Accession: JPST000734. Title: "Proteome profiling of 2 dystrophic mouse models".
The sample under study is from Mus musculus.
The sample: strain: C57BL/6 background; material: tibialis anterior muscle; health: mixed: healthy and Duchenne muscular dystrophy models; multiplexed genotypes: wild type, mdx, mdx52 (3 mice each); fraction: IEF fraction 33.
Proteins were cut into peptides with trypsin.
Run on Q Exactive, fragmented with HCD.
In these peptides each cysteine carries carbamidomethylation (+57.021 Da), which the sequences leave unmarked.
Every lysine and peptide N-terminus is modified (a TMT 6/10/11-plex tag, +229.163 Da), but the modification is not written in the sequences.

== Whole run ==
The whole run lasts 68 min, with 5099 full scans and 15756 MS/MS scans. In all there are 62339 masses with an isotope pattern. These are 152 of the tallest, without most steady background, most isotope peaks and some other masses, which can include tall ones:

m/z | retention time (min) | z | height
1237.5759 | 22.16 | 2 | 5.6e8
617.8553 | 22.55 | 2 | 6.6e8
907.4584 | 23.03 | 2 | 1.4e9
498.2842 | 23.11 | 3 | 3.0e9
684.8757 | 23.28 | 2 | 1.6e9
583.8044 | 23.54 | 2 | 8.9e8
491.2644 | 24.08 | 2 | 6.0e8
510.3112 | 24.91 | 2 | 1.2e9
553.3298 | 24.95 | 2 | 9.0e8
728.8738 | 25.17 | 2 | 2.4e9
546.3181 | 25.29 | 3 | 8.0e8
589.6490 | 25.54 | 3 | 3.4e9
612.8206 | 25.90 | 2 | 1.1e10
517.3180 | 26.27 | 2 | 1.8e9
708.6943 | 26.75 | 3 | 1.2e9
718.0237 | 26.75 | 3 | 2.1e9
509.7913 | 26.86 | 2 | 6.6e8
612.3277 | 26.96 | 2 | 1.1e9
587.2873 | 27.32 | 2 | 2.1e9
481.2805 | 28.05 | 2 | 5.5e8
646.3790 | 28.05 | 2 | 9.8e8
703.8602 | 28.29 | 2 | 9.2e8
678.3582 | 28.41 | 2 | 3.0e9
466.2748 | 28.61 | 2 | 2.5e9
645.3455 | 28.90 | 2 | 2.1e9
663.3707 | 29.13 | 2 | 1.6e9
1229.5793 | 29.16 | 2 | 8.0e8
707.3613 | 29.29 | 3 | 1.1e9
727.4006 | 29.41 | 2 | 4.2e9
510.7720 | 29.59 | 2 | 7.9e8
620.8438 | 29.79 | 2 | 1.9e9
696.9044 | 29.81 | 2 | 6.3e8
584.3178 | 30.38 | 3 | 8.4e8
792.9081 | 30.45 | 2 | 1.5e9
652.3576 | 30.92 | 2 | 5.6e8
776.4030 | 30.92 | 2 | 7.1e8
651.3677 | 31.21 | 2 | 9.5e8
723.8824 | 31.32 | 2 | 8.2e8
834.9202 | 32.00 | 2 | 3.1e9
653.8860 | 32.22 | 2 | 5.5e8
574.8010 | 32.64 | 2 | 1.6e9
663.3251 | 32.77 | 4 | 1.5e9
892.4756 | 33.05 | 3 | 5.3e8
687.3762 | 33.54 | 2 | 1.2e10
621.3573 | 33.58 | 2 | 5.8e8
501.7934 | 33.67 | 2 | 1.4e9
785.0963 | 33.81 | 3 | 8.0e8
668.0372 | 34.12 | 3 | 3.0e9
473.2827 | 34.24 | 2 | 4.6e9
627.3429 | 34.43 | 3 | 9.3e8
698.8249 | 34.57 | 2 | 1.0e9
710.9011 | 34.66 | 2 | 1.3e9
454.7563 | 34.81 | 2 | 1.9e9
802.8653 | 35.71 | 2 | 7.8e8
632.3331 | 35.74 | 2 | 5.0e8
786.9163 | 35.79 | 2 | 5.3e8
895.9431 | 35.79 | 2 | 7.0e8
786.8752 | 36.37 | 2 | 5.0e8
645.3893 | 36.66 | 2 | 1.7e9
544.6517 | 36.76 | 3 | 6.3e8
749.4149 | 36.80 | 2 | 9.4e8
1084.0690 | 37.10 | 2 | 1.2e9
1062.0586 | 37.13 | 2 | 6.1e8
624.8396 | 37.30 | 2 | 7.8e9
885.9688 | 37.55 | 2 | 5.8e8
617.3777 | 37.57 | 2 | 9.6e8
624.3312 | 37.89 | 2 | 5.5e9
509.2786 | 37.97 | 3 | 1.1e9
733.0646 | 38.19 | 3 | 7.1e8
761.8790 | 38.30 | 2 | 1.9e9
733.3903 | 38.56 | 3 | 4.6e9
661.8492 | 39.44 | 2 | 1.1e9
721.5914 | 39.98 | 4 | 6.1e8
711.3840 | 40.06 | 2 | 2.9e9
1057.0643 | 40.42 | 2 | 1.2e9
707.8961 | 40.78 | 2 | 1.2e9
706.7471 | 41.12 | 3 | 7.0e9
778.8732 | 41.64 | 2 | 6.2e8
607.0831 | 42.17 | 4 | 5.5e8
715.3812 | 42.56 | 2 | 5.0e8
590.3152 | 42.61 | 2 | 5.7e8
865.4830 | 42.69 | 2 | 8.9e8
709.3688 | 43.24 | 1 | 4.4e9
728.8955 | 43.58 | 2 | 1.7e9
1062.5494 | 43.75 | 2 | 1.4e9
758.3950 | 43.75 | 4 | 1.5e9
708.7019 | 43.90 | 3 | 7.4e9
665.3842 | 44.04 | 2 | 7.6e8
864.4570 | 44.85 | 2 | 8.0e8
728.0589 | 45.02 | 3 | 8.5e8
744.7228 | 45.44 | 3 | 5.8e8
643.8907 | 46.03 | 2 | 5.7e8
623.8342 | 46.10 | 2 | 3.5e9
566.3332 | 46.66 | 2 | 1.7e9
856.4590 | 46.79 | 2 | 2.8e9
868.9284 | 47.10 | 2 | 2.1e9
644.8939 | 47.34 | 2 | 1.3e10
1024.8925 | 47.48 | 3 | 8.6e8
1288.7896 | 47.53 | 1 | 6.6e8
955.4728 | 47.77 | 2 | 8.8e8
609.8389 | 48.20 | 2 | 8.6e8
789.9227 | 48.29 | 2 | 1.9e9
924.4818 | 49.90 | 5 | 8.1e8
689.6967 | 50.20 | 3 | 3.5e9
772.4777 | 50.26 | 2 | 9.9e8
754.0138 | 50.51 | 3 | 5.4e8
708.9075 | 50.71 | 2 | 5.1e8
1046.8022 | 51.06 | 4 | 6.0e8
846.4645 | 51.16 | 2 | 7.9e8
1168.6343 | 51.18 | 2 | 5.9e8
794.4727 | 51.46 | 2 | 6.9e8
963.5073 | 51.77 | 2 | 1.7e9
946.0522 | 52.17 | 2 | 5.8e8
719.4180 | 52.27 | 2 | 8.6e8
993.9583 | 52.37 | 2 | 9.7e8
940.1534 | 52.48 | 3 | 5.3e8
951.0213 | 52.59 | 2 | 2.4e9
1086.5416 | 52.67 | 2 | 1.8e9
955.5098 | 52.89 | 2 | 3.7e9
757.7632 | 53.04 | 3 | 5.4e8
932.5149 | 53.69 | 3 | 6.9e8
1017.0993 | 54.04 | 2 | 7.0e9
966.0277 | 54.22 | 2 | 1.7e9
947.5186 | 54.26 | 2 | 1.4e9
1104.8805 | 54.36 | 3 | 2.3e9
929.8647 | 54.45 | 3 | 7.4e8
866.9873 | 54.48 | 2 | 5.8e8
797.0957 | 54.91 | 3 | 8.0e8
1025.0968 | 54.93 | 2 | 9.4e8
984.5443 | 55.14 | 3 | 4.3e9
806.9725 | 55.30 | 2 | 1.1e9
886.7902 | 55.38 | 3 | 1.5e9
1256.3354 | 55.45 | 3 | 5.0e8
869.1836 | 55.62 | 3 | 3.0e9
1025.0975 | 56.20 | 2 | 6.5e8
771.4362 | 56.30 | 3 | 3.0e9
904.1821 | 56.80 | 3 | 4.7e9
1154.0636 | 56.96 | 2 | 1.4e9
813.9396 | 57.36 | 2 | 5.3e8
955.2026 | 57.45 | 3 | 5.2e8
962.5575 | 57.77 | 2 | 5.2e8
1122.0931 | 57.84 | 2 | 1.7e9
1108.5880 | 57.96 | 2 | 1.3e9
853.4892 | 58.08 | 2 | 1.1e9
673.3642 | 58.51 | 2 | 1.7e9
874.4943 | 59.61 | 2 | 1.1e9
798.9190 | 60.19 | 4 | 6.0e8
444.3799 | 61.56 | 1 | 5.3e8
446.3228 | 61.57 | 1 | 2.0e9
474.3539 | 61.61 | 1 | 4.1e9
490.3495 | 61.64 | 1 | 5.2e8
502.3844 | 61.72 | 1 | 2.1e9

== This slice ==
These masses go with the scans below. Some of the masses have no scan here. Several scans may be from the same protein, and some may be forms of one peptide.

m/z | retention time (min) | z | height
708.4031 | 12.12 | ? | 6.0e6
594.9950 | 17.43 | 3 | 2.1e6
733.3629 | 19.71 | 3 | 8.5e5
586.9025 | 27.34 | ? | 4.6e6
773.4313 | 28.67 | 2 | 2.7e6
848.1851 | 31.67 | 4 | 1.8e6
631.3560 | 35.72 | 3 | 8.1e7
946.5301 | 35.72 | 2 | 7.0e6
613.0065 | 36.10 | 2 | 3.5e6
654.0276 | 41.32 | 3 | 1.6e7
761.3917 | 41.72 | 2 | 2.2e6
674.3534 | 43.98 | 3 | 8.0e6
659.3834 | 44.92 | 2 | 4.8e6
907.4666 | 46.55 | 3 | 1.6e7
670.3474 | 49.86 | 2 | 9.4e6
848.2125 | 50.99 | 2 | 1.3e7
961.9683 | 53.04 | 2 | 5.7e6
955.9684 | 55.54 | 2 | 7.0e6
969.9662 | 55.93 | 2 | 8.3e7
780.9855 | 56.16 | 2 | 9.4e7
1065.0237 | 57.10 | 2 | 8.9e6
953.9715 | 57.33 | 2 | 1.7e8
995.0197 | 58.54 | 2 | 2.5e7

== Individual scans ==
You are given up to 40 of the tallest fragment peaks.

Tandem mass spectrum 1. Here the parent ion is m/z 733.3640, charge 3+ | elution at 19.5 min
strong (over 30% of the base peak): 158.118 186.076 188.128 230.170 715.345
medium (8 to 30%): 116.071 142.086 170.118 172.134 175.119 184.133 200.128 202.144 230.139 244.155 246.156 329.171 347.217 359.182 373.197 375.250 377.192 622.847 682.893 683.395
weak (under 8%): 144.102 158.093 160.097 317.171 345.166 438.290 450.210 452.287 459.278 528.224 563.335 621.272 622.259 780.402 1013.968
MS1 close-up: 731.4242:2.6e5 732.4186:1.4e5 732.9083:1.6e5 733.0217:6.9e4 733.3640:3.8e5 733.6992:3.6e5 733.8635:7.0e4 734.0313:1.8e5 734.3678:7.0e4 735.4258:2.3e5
Likeliest peptide: no peptide assigned

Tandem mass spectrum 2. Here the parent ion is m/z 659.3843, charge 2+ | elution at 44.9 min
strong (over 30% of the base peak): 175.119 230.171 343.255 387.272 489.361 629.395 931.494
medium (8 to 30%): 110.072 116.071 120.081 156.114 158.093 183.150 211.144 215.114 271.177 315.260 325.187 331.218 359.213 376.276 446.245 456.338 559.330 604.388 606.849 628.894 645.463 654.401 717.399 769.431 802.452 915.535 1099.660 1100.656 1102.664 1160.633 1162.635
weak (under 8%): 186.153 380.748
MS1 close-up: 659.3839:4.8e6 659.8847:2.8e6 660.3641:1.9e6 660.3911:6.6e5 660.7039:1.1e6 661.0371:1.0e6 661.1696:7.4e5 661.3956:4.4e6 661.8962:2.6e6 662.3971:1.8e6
Likeliest peptide: ESLTGVDVLR
P(correct): 99%
Protein: Dihydroxyacetone phosphate acyltransferase (Gnpat, P98192)
Ions assigned: 230.17 (intact tag) | 175.12 (y1) | 387.27 (y3) | 931.49 (b7) | 359.21 (b1) | 446.25 (b2) | 331.22 (a1) | 559.33 (b3) | 717.40 (b5) | 158.09 (y1-NH3) | 271.18 (y2-NH3)

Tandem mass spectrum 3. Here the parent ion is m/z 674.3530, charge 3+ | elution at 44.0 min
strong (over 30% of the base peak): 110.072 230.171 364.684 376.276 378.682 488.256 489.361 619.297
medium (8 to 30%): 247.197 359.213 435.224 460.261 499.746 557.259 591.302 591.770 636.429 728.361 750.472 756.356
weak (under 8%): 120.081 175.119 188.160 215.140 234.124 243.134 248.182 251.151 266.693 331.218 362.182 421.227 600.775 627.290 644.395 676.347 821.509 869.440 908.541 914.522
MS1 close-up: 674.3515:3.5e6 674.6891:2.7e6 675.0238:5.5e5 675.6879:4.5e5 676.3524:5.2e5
Likeliest peptide: EEMHLEDSANFIK
P(correct): 99%
Protein: Sarcoplasmic/endoplasmic reticulum calcium ATPase 2 (Atp2a2, O55143)
Ions assigned: 110.07 (Imm-H) | 619.30 (b3) | 376.28 (y1) | 378.68 (b4²⁺) | 488.26 (b2) | 230.17 (intact tag) | 489.36 (y2) | 756.36 (b4) | 557.26 (b7²⁺) | 636.43 (y3) | 499.75 (b6²⁺) | 728.36 (a4) | 435.22 (b5²⁺) | 359.21 (b1) | 591.77 (b8-H2O²⁺) | 591.30 (a3) | 750.47 (y4) | 460.26 (a2) | 120.08 (Imm-F) | 600.78 (b8²⁺) | 243.13 (internal-LE) | 251.15 (internal-HL) | 821.51 (y5) | 331.22 (a1) | 908.54 (y6) | 869.44 (b5) | 627.29 (b9-H2O²⁺) | 215.14 (internal-LE-CO)

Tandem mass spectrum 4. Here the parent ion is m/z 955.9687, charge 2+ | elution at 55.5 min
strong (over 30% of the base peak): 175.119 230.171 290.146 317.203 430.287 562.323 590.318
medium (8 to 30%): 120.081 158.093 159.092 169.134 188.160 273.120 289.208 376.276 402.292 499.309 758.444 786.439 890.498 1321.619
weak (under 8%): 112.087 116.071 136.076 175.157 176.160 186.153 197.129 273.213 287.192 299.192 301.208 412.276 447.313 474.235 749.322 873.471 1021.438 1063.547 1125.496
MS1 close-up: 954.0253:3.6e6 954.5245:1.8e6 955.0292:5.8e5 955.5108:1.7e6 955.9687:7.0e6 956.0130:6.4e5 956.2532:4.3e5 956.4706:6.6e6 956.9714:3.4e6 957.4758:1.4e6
Likeliest peptide: SLCPVSW(+3.99)VSAWDDR
P(correct): 90%
Protein: Cytochrome c oxidase subunit 6B1 (Cox6b1, P56391)
Ions assigned: 230.17 (intact tag) | 290.15 (y2) | 175.12 (y1) | 317.20 (b1) | 590.32 (b3) | 430.29 (b2) | 562.32 (a3) | 402.29 (a2) | 289.21 (a1) | 1321.62 (y11) | 786.44 (b5) | 158.09 (y1-NH3) | 159.09 (Imm-W) | 758.44 (a5) | 273.12 (y2-NH3) | 169.13 (internal-PV-CO) | 1021.44 (y8-NH3) | 412.28 (b2-H2O) | 1063.55 (b7) | 873.47 (b6) | 749.32 (y6) | 474.24 (internal-PVSW(+3.99)) | 197.13 (internal-PV) | 1125.50 (y9) | 112.09 (Imm-R-NH3)

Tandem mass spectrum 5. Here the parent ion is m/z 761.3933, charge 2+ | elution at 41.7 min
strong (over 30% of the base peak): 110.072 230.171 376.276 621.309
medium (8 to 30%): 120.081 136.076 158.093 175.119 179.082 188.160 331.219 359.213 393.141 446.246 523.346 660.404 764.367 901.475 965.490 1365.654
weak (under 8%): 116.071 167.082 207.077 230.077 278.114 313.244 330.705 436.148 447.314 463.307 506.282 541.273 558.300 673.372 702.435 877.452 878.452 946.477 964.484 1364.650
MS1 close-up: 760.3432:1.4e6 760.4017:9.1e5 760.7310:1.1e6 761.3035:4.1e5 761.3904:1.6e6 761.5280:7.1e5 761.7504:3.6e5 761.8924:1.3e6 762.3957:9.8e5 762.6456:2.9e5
Likeliest peptide: EFDE(+14.02)LSPSAQR
P(correct): 90%
Protein: Sarcoplasmic/endoplasmic reticulum calcium ATPase 2 (Atp2a2, O55143)
Ions assigned: 230.17 (intact tag) | 621.31 (b3) | 175.12 (y1) | 359.21 (b1) | 901.48 (y8) | 331.22 (a1) | 764.37 (b4) | 120.08 (Imm-F) | 158.09 (y1-NH3) | 965.49 (b6 iso1) | 964.48 (b6) | 558.30 (y5) | 541.27 (y5-NH3) | 506.28 (b2) | 877.45 (b5) | 946.48 (b6-H2O)

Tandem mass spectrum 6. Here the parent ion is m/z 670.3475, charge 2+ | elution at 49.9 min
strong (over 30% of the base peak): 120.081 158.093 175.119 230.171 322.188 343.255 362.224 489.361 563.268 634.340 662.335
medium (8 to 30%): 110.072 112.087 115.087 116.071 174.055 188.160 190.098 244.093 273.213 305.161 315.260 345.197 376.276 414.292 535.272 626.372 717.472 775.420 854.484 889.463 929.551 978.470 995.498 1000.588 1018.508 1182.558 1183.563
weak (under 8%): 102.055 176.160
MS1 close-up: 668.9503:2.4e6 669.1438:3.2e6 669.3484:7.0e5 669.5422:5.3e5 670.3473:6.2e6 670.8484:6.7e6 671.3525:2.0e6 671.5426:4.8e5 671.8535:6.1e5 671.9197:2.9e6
Likeliest peptide: DW(+31.99)VLNEFR
P(correct): 90%
Protein: Probable ATP-dependent RNA helicase DDX17 (Ddx17, Q501J6)
Ions assigned: 230.17 (intact tag) | 322.19 (y2) | 175.12 (y1) | 662.34 (b3) | 120.08 (Imm-F) | 563.27 (b2) | 158.09 (y1-NH3) | 634.34 (a3) | 889.46 (b5) | 345.20 (b1) | 978.47 (y7-NH3) | 775.42 (b4) | 305.16 (y2-NH3) | 535.27 (a2) | 995.50 (y7) | 1018.51 (b6) | 112.09 (Imm-R-NH3) | 244.09 (internal-NE) | 102.06 (Imm-E)

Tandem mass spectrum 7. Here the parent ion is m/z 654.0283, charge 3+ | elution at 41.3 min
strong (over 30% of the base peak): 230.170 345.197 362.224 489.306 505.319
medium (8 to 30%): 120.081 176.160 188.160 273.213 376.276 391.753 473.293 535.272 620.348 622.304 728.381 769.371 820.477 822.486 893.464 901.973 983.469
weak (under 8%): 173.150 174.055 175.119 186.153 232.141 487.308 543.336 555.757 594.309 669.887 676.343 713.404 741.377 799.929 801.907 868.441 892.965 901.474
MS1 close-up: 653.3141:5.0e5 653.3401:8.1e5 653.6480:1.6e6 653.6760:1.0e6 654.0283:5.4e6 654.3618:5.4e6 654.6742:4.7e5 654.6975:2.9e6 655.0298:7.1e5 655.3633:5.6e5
Likeliest peptide: DW(+3.99)SFVDKDEK
P(correct): 90%
Protein: Calpain-3 (Capn3, Q64691)
Ions assigned: 230.17 (intact tag) | 489.31 (y4²⁺) | 505.32 (y2) | 345.20 (b1) | 983.47 (b6) | 376.28 (y1) | 622.30 (b3) | 728.38 (b8²⁺) | 535.27 (b2) | 620.35 (y3) | 120.08 (Imm-F) | 769.37 (b4) | 473.29 (internal-DK) | 868.44 (b5) | 713.40 (y8²⁺) | 799.93 (y9-NH3²⁺) | 487.31 (y2-H2O) | 669.89 (y7²⁺) | 594.31 (a3) | 741.38 (a4)

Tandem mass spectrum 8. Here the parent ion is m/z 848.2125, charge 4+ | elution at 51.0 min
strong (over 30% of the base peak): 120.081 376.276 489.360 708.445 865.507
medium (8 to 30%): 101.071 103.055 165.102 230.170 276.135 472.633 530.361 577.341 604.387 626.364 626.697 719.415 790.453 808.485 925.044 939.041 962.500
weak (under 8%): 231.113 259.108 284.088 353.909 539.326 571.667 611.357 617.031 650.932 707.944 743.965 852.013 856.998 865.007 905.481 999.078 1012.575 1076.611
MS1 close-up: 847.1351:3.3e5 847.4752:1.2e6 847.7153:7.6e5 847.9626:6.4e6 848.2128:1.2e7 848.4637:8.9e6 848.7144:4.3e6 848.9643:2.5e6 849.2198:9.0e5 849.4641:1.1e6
Likeliest peptide: KKDLQDAENFFQFQGDADDLK via the M+1 peak
P(correct): 99%
Protein: Spectrin beta chain, erythrocytic (Sptb, P15508)
Ions assigned: 120.08 (Imm-F) | 865.51 (b9²⁺) | 376.28 (y1) | 489.36 (y2) | 708.45 (b6²⁺) | 530.36 (b3²⁺) | 577.34 (b9³⁺) | 604.39 (y3) | 230.17 (intact tag) | 472.63 (b6³⁺) | 939.04 (b10²⁺) | 719.42 (y4) | 962.50 (y7) | 808.49 (b8²⁺) | 626.70 (b10³⁺ iso1) | 276.14 (internal-FQ) | 626.36 (b10³⁺) | 790.45 (y5) | 101.07 (Imm-Q) | 539.33 (b8³⁺) | 650.93 (b5²⁺) | 1012.58 (b11²⁺) | 905.48 (y6) | 857.00 (b9-NH3²⁺) | 743.97 (b7²⁺) | 1076.61 (b12²⁺) | 353.91 (b3³⁺)

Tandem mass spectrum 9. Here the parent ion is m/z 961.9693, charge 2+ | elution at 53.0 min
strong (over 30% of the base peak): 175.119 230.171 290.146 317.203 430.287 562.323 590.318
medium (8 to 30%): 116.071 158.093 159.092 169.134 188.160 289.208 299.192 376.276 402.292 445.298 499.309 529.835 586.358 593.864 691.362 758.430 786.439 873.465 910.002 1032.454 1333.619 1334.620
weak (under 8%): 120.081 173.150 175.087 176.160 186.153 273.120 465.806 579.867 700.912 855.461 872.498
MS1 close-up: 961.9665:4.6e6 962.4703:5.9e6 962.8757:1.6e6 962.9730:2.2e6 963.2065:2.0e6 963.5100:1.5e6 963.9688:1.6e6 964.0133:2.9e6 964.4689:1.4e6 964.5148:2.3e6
Likeliest peptide: SLCPVSW(+15.99)VSAWDDR
P(correct): 35%
Next best: SLCPVSWVSAW(+15.99)DDR, probability 35%
Protein: Cytochrome c oxidase subunit 6B1 (Cox6b1, P56391), if the peptide is right
Ions assigned under the best match: 230.17 (intact tag) | 175.12 (y1) | 290.15 (y2) | 317.20 (b1) | 590.32 (b3) | 430.29 (b2) | 562.32 (a3) | 289.21 (a1) | 402.29 (a2) | 786.44 (b5) | 158.09 (y1-NH3) | 873.47 (b6) | 1334.62 (y11 iso1) | 1333.62 (y11) | 159.09 (Imm-W) | 1032.45 (y8-H2O) | 273.12 (y2-NH3) | 855.46 (b6-H2O)

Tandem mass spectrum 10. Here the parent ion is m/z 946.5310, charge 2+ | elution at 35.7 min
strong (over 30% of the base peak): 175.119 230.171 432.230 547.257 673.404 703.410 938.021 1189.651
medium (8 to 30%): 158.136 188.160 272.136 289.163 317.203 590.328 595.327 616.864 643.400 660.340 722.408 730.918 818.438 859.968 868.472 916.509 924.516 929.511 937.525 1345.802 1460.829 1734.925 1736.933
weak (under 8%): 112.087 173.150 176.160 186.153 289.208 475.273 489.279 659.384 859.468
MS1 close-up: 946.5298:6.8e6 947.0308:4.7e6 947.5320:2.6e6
Likeliest peptide: SDDLGKDLTTVNR
P(correct): 99%
Protein: Spectrin beta chain, erythrocytic (Sptb, P15508)
Ions assigned: 703.41 (y6) | 547.26 (b3) | 230.17 (intact tag) | 432.23 (b2) | 673.40 (y10²⁺) | 175.12 (y1) | 938.02 (p-NH3²⁺) | 1189.65 (b7) | 595.33 (b7²⁺) | 730.92 (y11²⁺) | 937.53 (p-H2O²⁺) | 1345.80 (y10) | 272.14 (y2-NH3) | 643.40 (internal-DLGK) | 859.97 (b12²⁺ iso1) | 317.20 (b1) | 590.33 (y5) | 289.16 (y2) | 616.86 (y9²⁺) | 818.44 (y7) | 722.41 (y11-NH3²⁺) | 1460.83 (y11) | 660.34 (b4) | 289.21 (a1) | 489.28 (y4) | 859.47 (b12²⁺) | 112.09 (Imm-R-NH3)

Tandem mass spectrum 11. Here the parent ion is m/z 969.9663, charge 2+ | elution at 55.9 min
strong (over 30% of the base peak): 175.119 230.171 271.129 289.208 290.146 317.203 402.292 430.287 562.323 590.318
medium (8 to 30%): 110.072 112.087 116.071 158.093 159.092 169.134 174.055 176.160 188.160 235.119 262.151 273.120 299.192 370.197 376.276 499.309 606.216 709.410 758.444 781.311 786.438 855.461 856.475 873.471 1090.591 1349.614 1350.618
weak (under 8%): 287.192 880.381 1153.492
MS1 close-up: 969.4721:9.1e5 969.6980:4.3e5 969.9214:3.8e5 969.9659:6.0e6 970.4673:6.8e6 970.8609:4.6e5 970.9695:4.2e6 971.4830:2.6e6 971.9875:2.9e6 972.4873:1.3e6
Compared with scan 4, the neutral mass is about 28.00 Da heavier. The peaks in common include that scan's b1, b2, b3, b5, b6, y1 and y2. Shifted by that mass: scan 4's y9 to 1153.49, y11 to 1349.61.
Likeliest peptide: SLCPVSWVSAW(+31.99)DDR
P(correct): 85%
Protein: Cytochrome c oxidase subunit 6B1 (Cox6b1, P56391)
Ions assigned: 230.17 (intact tag) | 290.15 (y2) | 175.12 (y1) | 317.20 (b1) | 590.32 (b3) | 430.29 (b2) | 562.32 (a3) | 289.21 (a1) | 402.29 (a2) | 606.22 (y4-NH3) | 1350.62 (y11 iso1) | 158.09 (y1-NH3) | 873.47 (b6) | 786.44 (b5) | 1349.61 (y11) | 159.09 (Imm-W) | 758.44 (a5) | 273.12 (y2-NH3) | 781.31 (y6) | 855.46 (b6-H2O) | 112.09 (Imm-R-NH3) | 1153.49 (y9) | 880.38 (y7)

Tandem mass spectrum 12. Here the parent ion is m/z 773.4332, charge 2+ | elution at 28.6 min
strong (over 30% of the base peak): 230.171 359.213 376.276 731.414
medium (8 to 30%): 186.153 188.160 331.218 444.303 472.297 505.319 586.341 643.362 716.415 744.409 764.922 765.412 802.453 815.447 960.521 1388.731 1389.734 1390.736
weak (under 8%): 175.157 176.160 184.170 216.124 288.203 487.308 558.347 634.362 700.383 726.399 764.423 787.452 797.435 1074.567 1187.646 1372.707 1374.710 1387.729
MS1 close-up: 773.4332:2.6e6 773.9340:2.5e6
Likeliest peptide: ELNGTAPEEK
P(correct): 99%
Protein: Phospholipase A-2-activating protein (Plaa, P27612)
Ions assigned: 230.17 (intact tag) | 359.21 (b1) | 731.41 (y4) | 376.28 (y1) | 331.22 (a1) | 744.41 (b5) | 505.32 (y2) | 815.45 (b6) | 472.30 (b2) | 586.34 (b3) | 643.36 (b4) | 802.45 (y5) | 716.42 (a5) | 764.92 (p-NH3²⁺) | 444.30 (a2) | 960.52 (y7) | 797.44 (b6-H2O) | 726.40 (b5-H2O) | 787.45 (a6) | 1074.57 (y8) | 764.42 (p-H2O²⁺) | 558.35 (a3) | 487.31 (y2-H2O) | 1187.65 (y9) | 634.36 (y3)

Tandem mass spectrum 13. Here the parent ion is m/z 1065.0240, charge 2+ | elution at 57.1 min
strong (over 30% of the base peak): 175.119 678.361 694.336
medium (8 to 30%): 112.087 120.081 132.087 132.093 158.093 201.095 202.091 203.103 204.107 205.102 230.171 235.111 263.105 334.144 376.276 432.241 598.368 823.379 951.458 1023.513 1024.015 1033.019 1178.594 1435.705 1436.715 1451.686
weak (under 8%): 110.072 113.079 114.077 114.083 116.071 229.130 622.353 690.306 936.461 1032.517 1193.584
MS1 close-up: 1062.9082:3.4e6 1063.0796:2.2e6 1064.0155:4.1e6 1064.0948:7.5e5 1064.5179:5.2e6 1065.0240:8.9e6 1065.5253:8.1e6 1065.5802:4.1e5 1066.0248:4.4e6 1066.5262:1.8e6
Likeliest peptide: no reliable match

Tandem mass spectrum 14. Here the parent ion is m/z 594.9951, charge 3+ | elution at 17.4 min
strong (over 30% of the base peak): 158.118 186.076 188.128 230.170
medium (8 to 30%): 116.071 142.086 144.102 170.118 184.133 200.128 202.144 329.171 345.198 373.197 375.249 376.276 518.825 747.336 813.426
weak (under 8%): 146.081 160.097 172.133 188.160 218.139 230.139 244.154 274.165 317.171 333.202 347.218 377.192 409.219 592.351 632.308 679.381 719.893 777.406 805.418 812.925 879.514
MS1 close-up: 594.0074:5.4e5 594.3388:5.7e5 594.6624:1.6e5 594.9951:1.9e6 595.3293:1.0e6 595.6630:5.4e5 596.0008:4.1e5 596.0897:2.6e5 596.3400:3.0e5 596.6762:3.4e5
Likeliest peptide: DASEDKSSEK
P(correct): 99%
Protein: Nuclear cap-binding protein subunit 3 (Ncbp3, Q8BZR9)
Ions assigned: 230.17 (intact tag) | 518.83 (y5²⁺) | 345.20 (b1) | 747.34 (b5) | 376.28 (y1) | 719.89 (y9²⁺) | 244.15 (y2-H2O²⁺) | 679.38 (y4) | 632.31 (b4) | 592.35 (y3)

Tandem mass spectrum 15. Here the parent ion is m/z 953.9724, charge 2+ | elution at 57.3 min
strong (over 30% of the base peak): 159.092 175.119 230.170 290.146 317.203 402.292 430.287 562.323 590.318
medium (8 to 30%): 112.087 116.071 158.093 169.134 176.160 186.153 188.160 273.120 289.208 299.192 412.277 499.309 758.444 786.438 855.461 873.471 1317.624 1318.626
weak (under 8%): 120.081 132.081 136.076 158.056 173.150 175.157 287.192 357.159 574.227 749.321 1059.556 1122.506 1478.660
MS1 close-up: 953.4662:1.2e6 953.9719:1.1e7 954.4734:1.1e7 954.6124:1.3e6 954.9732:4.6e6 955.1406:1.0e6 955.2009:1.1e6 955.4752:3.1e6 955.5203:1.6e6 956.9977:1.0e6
Against scan 4, this peptide measures about 3.99 Da lighter. The peaks in common include scan 4's b1, b2, b3, b5, b6, y1, y2 and y6. Shifted by that mass: scan 4's b7 to 1059.56, y11 to 1317.62.
Likeliest peptide: SLCPVSWVSAWDDR
P(correct): 99%
Protein: Cytochrome c oxidase subunit 6B1 (Cox6b1, P56391)
Ions assigned: 175.12 (y1) | 230.17 (intact tag) | 290.15 (y2) | 317.20 (b1) | 590.32 (b3) | 430.29 (b2) | 562.32 (a3) | 159.09 (Imm-W) | 402.29 (a2) | 289.21 (a1) | 1318.63 (y11 iso1) | 873.47 (b6) | 786.44 (b5) | 1317.62 (y11) | 158.09 (y1-NH3) | 758.44 (a5) | 273.12 (y2-NH3) | 855.46 (b6-H2O) | 412.28 (b2-H2O) | 112.09 (Imm-R-NH3) | 749.32 (y6) | 574.23 (y4-NH3) | 357.16 (internal-CPV) | 1059.56 (b7)

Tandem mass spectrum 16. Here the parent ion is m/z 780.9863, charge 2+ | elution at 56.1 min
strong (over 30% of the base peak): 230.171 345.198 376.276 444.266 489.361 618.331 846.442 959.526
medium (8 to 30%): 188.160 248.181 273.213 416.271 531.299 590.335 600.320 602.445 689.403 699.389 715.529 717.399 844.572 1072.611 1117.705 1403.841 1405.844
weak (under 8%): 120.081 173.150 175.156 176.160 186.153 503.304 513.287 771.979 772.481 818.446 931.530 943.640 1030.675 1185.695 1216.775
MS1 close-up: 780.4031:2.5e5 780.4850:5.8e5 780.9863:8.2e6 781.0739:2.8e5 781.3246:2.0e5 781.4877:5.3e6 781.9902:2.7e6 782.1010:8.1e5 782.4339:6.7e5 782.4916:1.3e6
Likeliest peptide: DVSSVELLLK
P(correct): 99%
Protein: Spectrin beta chain, erythrocytic (Sptb, P15508)
Ions assigned: 345.20 (b1) | 230.17 (intact tag) | 376.28 (y1) | 846.44 (b6) | 489.36 (y2) | 959.53 (b7) | 618.33 (b4) | 444.27 (b2) | 602.45 (y3) | 416.27 (a2) | 1072.61 (b8) | 715.53 (y4) | 531.30 (b3) | 717.40 (b5) | 600.32 (b4-H2O) | 844.57 (y5) | 689.40 (a5) | 699.39 (b5-H2O) | 590.34 (a4) | 1117.71 (y8) | 1030.68 (y7) | 1216.78 (y9) | 772.48 (p-H2O²⁺ iso1) | 818.45 (a6) | 1185.70 (b9) | 771.98 (p-H2O²⁺) | 513.29 (b3-H2O) | 503.30 (a3) | 943.64 (y6) | 931.53 (a7)

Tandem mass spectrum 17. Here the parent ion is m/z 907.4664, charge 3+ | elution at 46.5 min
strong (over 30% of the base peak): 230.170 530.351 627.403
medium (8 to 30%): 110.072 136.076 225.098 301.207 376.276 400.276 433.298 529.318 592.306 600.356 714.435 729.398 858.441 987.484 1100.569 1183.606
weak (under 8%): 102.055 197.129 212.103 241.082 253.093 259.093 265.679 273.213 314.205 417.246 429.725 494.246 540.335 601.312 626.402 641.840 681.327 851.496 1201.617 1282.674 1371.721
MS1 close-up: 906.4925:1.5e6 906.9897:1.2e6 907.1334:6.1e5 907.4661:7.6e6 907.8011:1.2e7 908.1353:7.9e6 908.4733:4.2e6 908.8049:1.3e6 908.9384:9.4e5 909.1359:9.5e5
Likeliest peptide: AVEAEEELTVAYGYDHSPPGK
P(correct): 99%
Protein: Histone-lysine N-methyltransferase SETD7 (Setd7, Q8VHL1)
Ions assigned: 627.40 (y4) | 530.35 (y3) | 230.17 (intact tag) | 987.48 (b7) | 110.07 (Imm-H) | 714.44 (y5) | 858.44 (b6) | 433.30 (y2) | 729.40 (b5) | 529.32 (b3) | 600.36 (b4) | 376.28 (y1) | 301.21 (b1) | 136.08 (Imm-Y) | 225.10 (internal-HS) | 400.28 (b2) | 1183.61 (b9-H2O) | 1100.57 (b8) | 259.09 (internal-EE) | 253.09 (internal-DH) | 314.21 (y4²⁺) | 273.21 (a1) | 102.06 (Imm-E) | 241.08 (internal-EE-H2O) | 1201.62 (b9) | 1282.67 (b10-H2O) | 265.68 (y3²⁺) | 417.25 (y6-H2O²⁺) | 851.50 (y6) | 1371.72 (b11)

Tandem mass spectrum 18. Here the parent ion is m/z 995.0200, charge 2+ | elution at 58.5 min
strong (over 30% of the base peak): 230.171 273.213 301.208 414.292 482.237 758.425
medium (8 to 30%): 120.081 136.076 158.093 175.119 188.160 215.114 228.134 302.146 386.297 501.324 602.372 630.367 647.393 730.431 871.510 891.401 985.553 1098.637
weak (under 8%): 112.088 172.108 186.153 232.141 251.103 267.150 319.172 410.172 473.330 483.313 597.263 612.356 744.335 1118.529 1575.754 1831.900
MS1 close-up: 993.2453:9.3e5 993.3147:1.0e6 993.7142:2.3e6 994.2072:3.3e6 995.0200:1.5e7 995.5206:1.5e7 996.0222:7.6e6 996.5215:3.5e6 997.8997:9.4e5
Likeliest peptide: ALSEQINIFFDYSGR
P(correct): 99%
Protein: Cytoplasmic dynein 1 intermediate chain 2 (Dync1i2, O88487)
Ions assigned: 230.17 (intact tag) | 482.24 (y4) | 301.21 (b1) | 758.43 (b5) | 273.21 (a1) | 414.29 (b2) | 630.37 (b4) | 985.55 (b7) | 501.32 (b3) | 175.12 (y1) | 120.08 (Imm-F) | 158.09 (y1-NH3) | 871.51 (b6) | 386.30 (a2) | 136.08 (Imm-Y) | 730.43 (a5) | 891.40 (y7) | 602.37 (a4) | 215.11 (y2-NH3) | 1098.64 (b8) | 302.15 (y3-NH3) | 228.13 (internal-IN) | 1575.75 (y13) | 410.17 (internal-FFD) | 744.34 (y6) | 473.33 (a3) | 1118.53 (y9) | 597.26 (y5) | 251.10 (internal-YS) | 483.31 (b3-H2O) | 112.09 (Imm-R-NH3) | 612.36 (b4-H2O) | 319.17 (y3) | 232.14 (y2)

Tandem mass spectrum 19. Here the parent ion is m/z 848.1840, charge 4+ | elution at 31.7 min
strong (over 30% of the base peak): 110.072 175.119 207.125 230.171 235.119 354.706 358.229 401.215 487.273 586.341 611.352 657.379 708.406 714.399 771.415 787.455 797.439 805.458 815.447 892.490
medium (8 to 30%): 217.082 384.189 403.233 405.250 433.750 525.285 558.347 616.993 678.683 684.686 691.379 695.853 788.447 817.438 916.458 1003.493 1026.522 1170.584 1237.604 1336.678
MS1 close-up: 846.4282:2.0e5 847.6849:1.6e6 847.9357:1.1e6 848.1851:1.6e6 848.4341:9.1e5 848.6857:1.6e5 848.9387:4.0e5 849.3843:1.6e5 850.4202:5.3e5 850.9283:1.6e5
Likeliest peptide: QEVAGTPHSGAEKDADVSEESPPPLPER via the M+2 peak
P(correct): 99%
Protein: Tyrosine-protein phosphatase non-receptor type 12 (Ptpn12, P35831)
Ions assigned: 815.45 (b6) | 805.46 (y7) | 487.27 (b2) | 708.41 (y6) | 611.35 (y5) | 230.17 (intact tag) | 586.34 (b3) | 657.38 (b4) | 235.12 (internal-PH) | 354.71 (y6²⁺) | 207.13 (internal-PH-CO) | 714.40 (b5) | 110.07 (Imm-H) | 175.12 (y1) | 797.44 (b6-H2O) | 892.49 (y8) | 401.22 (y3) | 358.23 (b1) | 787.46 (y7-H2O) | 525.29 (b8²⁺) | 403.23 (y7²⁺) | 684.69 (b16³⁺) | 1237.60 (y11) | 384.19 (y3-NH3) | 1026.52 (b16²⁺) | 1336.68 (y12) | 691.38 (y6-NH3) | 405.25 (internal-PPPL) | 217.08 (internal-SE) | 558.35 (a3)

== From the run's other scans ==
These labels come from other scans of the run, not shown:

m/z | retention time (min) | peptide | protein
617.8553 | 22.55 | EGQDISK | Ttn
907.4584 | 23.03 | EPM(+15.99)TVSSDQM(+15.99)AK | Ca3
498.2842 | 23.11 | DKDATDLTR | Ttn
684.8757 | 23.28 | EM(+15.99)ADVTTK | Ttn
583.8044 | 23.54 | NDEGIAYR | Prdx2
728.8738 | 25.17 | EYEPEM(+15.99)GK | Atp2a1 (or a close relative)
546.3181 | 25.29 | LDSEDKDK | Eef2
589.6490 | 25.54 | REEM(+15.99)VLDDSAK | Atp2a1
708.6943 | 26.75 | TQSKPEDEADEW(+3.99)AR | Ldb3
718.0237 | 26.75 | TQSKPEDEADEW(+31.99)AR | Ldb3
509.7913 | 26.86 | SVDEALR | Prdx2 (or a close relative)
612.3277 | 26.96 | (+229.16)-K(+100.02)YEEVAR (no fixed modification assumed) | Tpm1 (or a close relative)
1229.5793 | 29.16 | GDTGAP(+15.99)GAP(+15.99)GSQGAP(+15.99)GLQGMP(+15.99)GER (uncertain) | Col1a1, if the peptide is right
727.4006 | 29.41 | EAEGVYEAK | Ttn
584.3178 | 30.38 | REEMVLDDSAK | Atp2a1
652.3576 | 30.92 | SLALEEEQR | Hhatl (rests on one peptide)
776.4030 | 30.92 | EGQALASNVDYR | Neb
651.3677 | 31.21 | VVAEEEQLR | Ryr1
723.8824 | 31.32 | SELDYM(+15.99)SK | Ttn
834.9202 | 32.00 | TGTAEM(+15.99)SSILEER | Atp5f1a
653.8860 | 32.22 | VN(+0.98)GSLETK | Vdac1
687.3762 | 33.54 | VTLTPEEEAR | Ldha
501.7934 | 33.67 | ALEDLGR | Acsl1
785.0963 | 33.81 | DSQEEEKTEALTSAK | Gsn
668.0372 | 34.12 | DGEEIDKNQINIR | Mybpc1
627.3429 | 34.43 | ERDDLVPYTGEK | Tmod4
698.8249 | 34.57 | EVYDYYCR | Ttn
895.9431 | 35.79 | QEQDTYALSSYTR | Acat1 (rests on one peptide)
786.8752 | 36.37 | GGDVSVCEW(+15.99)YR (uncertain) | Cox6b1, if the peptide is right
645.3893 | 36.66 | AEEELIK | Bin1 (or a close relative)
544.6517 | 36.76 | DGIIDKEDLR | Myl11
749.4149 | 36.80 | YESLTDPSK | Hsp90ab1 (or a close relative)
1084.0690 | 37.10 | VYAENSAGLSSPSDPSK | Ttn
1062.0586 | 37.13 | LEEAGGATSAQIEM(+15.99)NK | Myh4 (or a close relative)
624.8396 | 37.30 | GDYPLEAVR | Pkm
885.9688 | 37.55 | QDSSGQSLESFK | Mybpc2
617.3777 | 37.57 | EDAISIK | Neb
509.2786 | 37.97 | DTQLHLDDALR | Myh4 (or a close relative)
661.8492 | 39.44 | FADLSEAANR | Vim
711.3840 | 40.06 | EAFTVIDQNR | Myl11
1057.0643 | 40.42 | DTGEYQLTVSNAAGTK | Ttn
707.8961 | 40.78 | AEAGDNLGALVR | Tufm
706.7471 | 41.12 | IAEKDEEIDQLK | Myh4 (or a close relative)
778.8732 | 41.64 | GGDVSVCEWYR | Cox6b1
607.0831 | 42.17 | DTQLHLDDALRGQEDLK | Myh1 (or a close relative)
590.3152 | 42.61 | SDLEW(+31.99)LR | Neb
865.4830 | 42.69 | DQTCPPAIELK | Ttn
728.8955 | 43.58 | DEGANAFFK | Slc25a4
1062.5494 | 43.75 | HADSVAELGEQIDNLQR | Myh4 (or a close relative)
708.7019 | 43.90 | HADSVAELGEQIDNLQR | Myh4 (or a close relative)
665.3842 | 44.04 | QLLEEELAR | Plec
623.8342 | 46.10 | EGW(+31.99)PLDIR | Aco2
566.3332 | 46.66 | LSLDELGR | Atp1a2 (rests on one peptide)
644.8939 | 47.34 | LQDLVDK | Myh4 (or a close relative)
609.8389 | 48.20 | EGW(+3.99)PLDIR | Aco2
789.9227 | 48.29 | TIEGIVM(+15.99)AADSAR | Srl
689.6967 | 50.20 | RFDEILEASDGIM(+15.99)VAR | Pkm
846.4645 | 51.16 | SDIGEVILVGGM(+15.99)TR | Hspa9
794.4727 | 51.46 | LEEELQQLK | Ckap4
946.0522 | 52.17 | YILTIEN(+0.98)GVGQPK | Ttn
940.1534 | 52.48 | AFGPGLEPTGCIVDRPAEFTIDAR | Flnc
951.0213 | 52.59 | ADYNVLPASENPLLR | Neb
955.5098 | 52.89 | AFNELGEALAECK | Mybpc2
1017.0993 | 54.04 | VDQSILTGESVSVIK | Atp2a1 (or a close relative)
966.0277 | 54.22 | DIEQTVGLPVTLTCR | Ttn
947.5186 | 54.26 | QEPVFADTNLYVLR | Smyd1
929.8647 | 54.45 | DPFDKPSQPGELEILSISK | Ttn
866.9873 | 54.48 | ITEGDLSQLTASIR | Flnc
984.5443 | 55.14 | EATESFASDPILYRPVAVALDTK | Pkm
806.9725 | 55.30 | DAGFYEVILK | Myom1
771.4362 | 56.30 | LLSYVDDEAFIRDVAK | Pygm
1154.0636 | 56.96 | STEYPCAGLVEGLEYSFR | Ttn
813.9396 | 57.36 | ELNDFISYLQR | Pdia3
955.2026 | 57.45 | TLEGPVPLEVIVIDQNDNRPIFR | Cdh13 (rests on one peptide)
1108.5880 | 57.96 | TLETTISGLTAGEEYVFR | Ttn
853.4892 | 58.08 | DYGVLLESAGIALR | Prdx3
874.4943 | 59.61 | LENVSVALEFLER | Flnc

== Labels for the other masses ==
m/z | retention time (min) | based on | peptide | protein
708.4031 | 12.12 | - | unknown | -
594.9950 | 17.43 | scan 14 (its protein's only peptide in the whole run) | DASEDKSSEK | Ncbp3 (rests on one peptide)
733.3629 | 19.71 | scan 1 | unknown | -
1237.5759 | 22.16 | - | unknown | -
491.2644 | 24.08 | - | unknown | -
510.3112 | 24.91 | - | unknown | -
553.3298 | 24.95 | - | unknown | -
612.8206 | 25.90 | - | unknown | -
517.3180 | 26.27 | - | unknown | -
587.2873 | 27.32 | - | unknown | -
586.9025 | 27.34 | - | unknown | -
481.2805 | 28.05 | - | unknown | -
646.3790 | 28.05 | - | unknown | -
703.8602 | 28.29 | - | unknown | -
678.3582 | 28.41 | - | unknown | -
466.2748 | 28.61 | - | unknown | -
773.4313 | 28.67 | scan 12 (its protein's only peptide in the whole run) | ELNGTAPEEK | Plaa (rests on one peptide)
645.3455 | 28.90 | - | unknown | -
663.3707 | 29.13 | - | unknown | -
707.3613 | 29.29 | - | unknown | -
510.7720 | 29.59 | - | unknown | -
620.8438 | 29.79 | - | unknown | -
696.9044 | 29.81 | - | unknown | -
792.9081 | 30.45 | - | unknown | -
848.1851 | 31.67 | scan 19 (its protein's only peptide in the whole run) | QEVAGTPHSGAEKDADVSEESPPPLPER via the M+2 peak | Ptpn12 (rests on one peptide)
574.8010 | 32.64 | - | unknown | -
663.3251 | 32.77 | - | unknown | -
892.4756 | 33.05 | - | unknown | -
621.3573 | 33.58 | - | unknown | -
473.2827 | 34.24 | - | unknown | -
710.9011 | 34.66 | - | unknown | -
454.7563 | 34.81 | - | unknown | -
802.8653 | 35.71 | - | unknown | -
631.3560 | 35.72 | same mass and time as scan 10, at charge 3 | SDDLGKDLTTVNR | Sptb
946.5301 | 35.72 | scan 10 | SDDLGKDLTTVNR | Sptb
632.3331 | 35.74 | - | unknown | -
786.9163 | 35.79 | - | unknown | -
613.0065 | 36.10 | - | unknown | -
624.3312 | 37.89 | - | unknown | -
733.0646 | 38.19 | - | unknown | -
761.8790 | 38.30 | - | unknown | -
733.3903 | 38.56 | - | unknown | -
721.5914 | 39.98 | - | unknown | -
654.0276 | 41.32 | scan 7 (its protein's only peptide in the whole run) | DW(+3.99)SFVDKDEK | Capn3 (rests on one peptide)
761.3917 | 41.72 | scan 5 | EFDE(+14.02)LSPSAQR | Atp2a2
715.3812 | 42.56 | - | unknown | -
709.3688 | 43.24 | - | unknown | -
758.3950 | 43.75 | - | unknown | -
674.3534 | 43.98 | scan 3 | EEMHLEDSANFIK | Atp2a2
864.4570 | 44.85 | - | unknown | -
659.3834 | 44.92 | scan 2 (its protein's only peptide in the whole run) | ESLTGVDVLR | Gnpat (rests on one peptide)
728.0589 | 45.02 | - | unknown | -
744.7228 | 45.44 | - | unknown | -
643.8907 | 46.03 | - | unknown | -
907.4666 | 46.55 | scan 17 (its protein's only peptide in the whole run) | AVEAEEELTVAYGYDHSPPGK | Setd7 (rests on one peptide)
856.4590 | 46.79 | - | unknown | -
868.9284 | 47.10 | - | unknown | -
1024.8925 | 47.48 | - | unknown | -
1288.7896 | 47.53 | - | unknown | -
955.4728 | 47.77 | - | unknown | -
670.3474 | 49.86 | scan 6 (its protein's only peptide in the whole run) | DW(+31.99)VLNEFR | Ddx17 (rests on one peptide)
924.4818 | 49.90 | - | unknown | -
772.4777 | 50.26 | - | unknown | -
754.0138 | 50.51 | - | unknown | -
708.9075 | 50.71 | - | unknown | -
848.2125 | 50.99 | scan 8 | KKDLQDAENFFQFQGDADDLK via the M+1 peak | Sptb
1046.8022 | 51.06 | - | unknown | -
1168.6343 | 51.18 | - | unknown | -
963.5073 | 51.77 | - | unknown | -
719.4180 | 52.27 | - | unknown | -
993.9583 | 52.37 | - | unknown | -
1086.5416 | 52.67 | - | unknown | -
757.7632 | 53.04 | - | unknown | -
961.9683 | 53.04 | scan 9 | SLCPVSW(+15.99)VSAWDDR (only a guess) | Cox6b1, if the peptide is right
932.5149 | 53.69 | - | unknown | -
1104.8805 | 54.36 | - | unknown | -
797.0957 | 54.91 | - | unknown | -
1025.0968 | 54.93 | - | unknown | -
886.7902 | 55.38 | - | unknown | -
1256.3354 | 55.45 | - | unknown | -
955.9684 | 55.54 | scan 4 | SLCPVSW(+3.99)VSAWDDR | Cox6b1
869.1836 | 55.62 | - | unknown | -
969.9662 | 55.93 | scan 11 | SLCPVSWVSAW(+31.99)DDR | Cox6b1
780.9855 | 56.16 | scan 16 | DVSSVELLLK | Sptb
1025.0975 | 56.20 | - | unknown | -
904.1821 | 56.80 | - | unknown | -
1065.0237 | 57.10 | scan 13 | unknown | -
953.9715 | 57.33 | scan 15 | SLCPVSWVSAWDDR | Cox6b1
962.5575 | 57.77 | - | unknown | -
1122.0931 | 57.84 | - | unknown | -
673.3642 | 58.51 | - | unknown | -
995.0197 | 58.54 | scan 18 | ALSEQINIFFDYSGR | Dync1i2
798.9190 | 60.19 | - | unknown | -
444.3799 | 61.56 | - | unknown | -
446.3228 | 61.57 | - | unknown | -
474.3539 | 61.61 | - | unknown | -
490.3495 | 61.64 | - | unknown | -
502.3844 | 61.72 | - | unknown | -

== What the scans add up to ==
- Scans 3 and 5: 2 peptides of Sarcoplasmic/endoplasmic reticulum calcium ATPase 2 (Atp2a2, O55143). These scans cover residues 573-585 and 656-666 of its 1044 residues.
- Scans 8, 10 and 16: 3 peptides of Spectrin beta chain, erythrocytic (Sptb, P15508). These scans cover residues 728-748, 1396-1408 and 1925-1934 of its 2128 residues.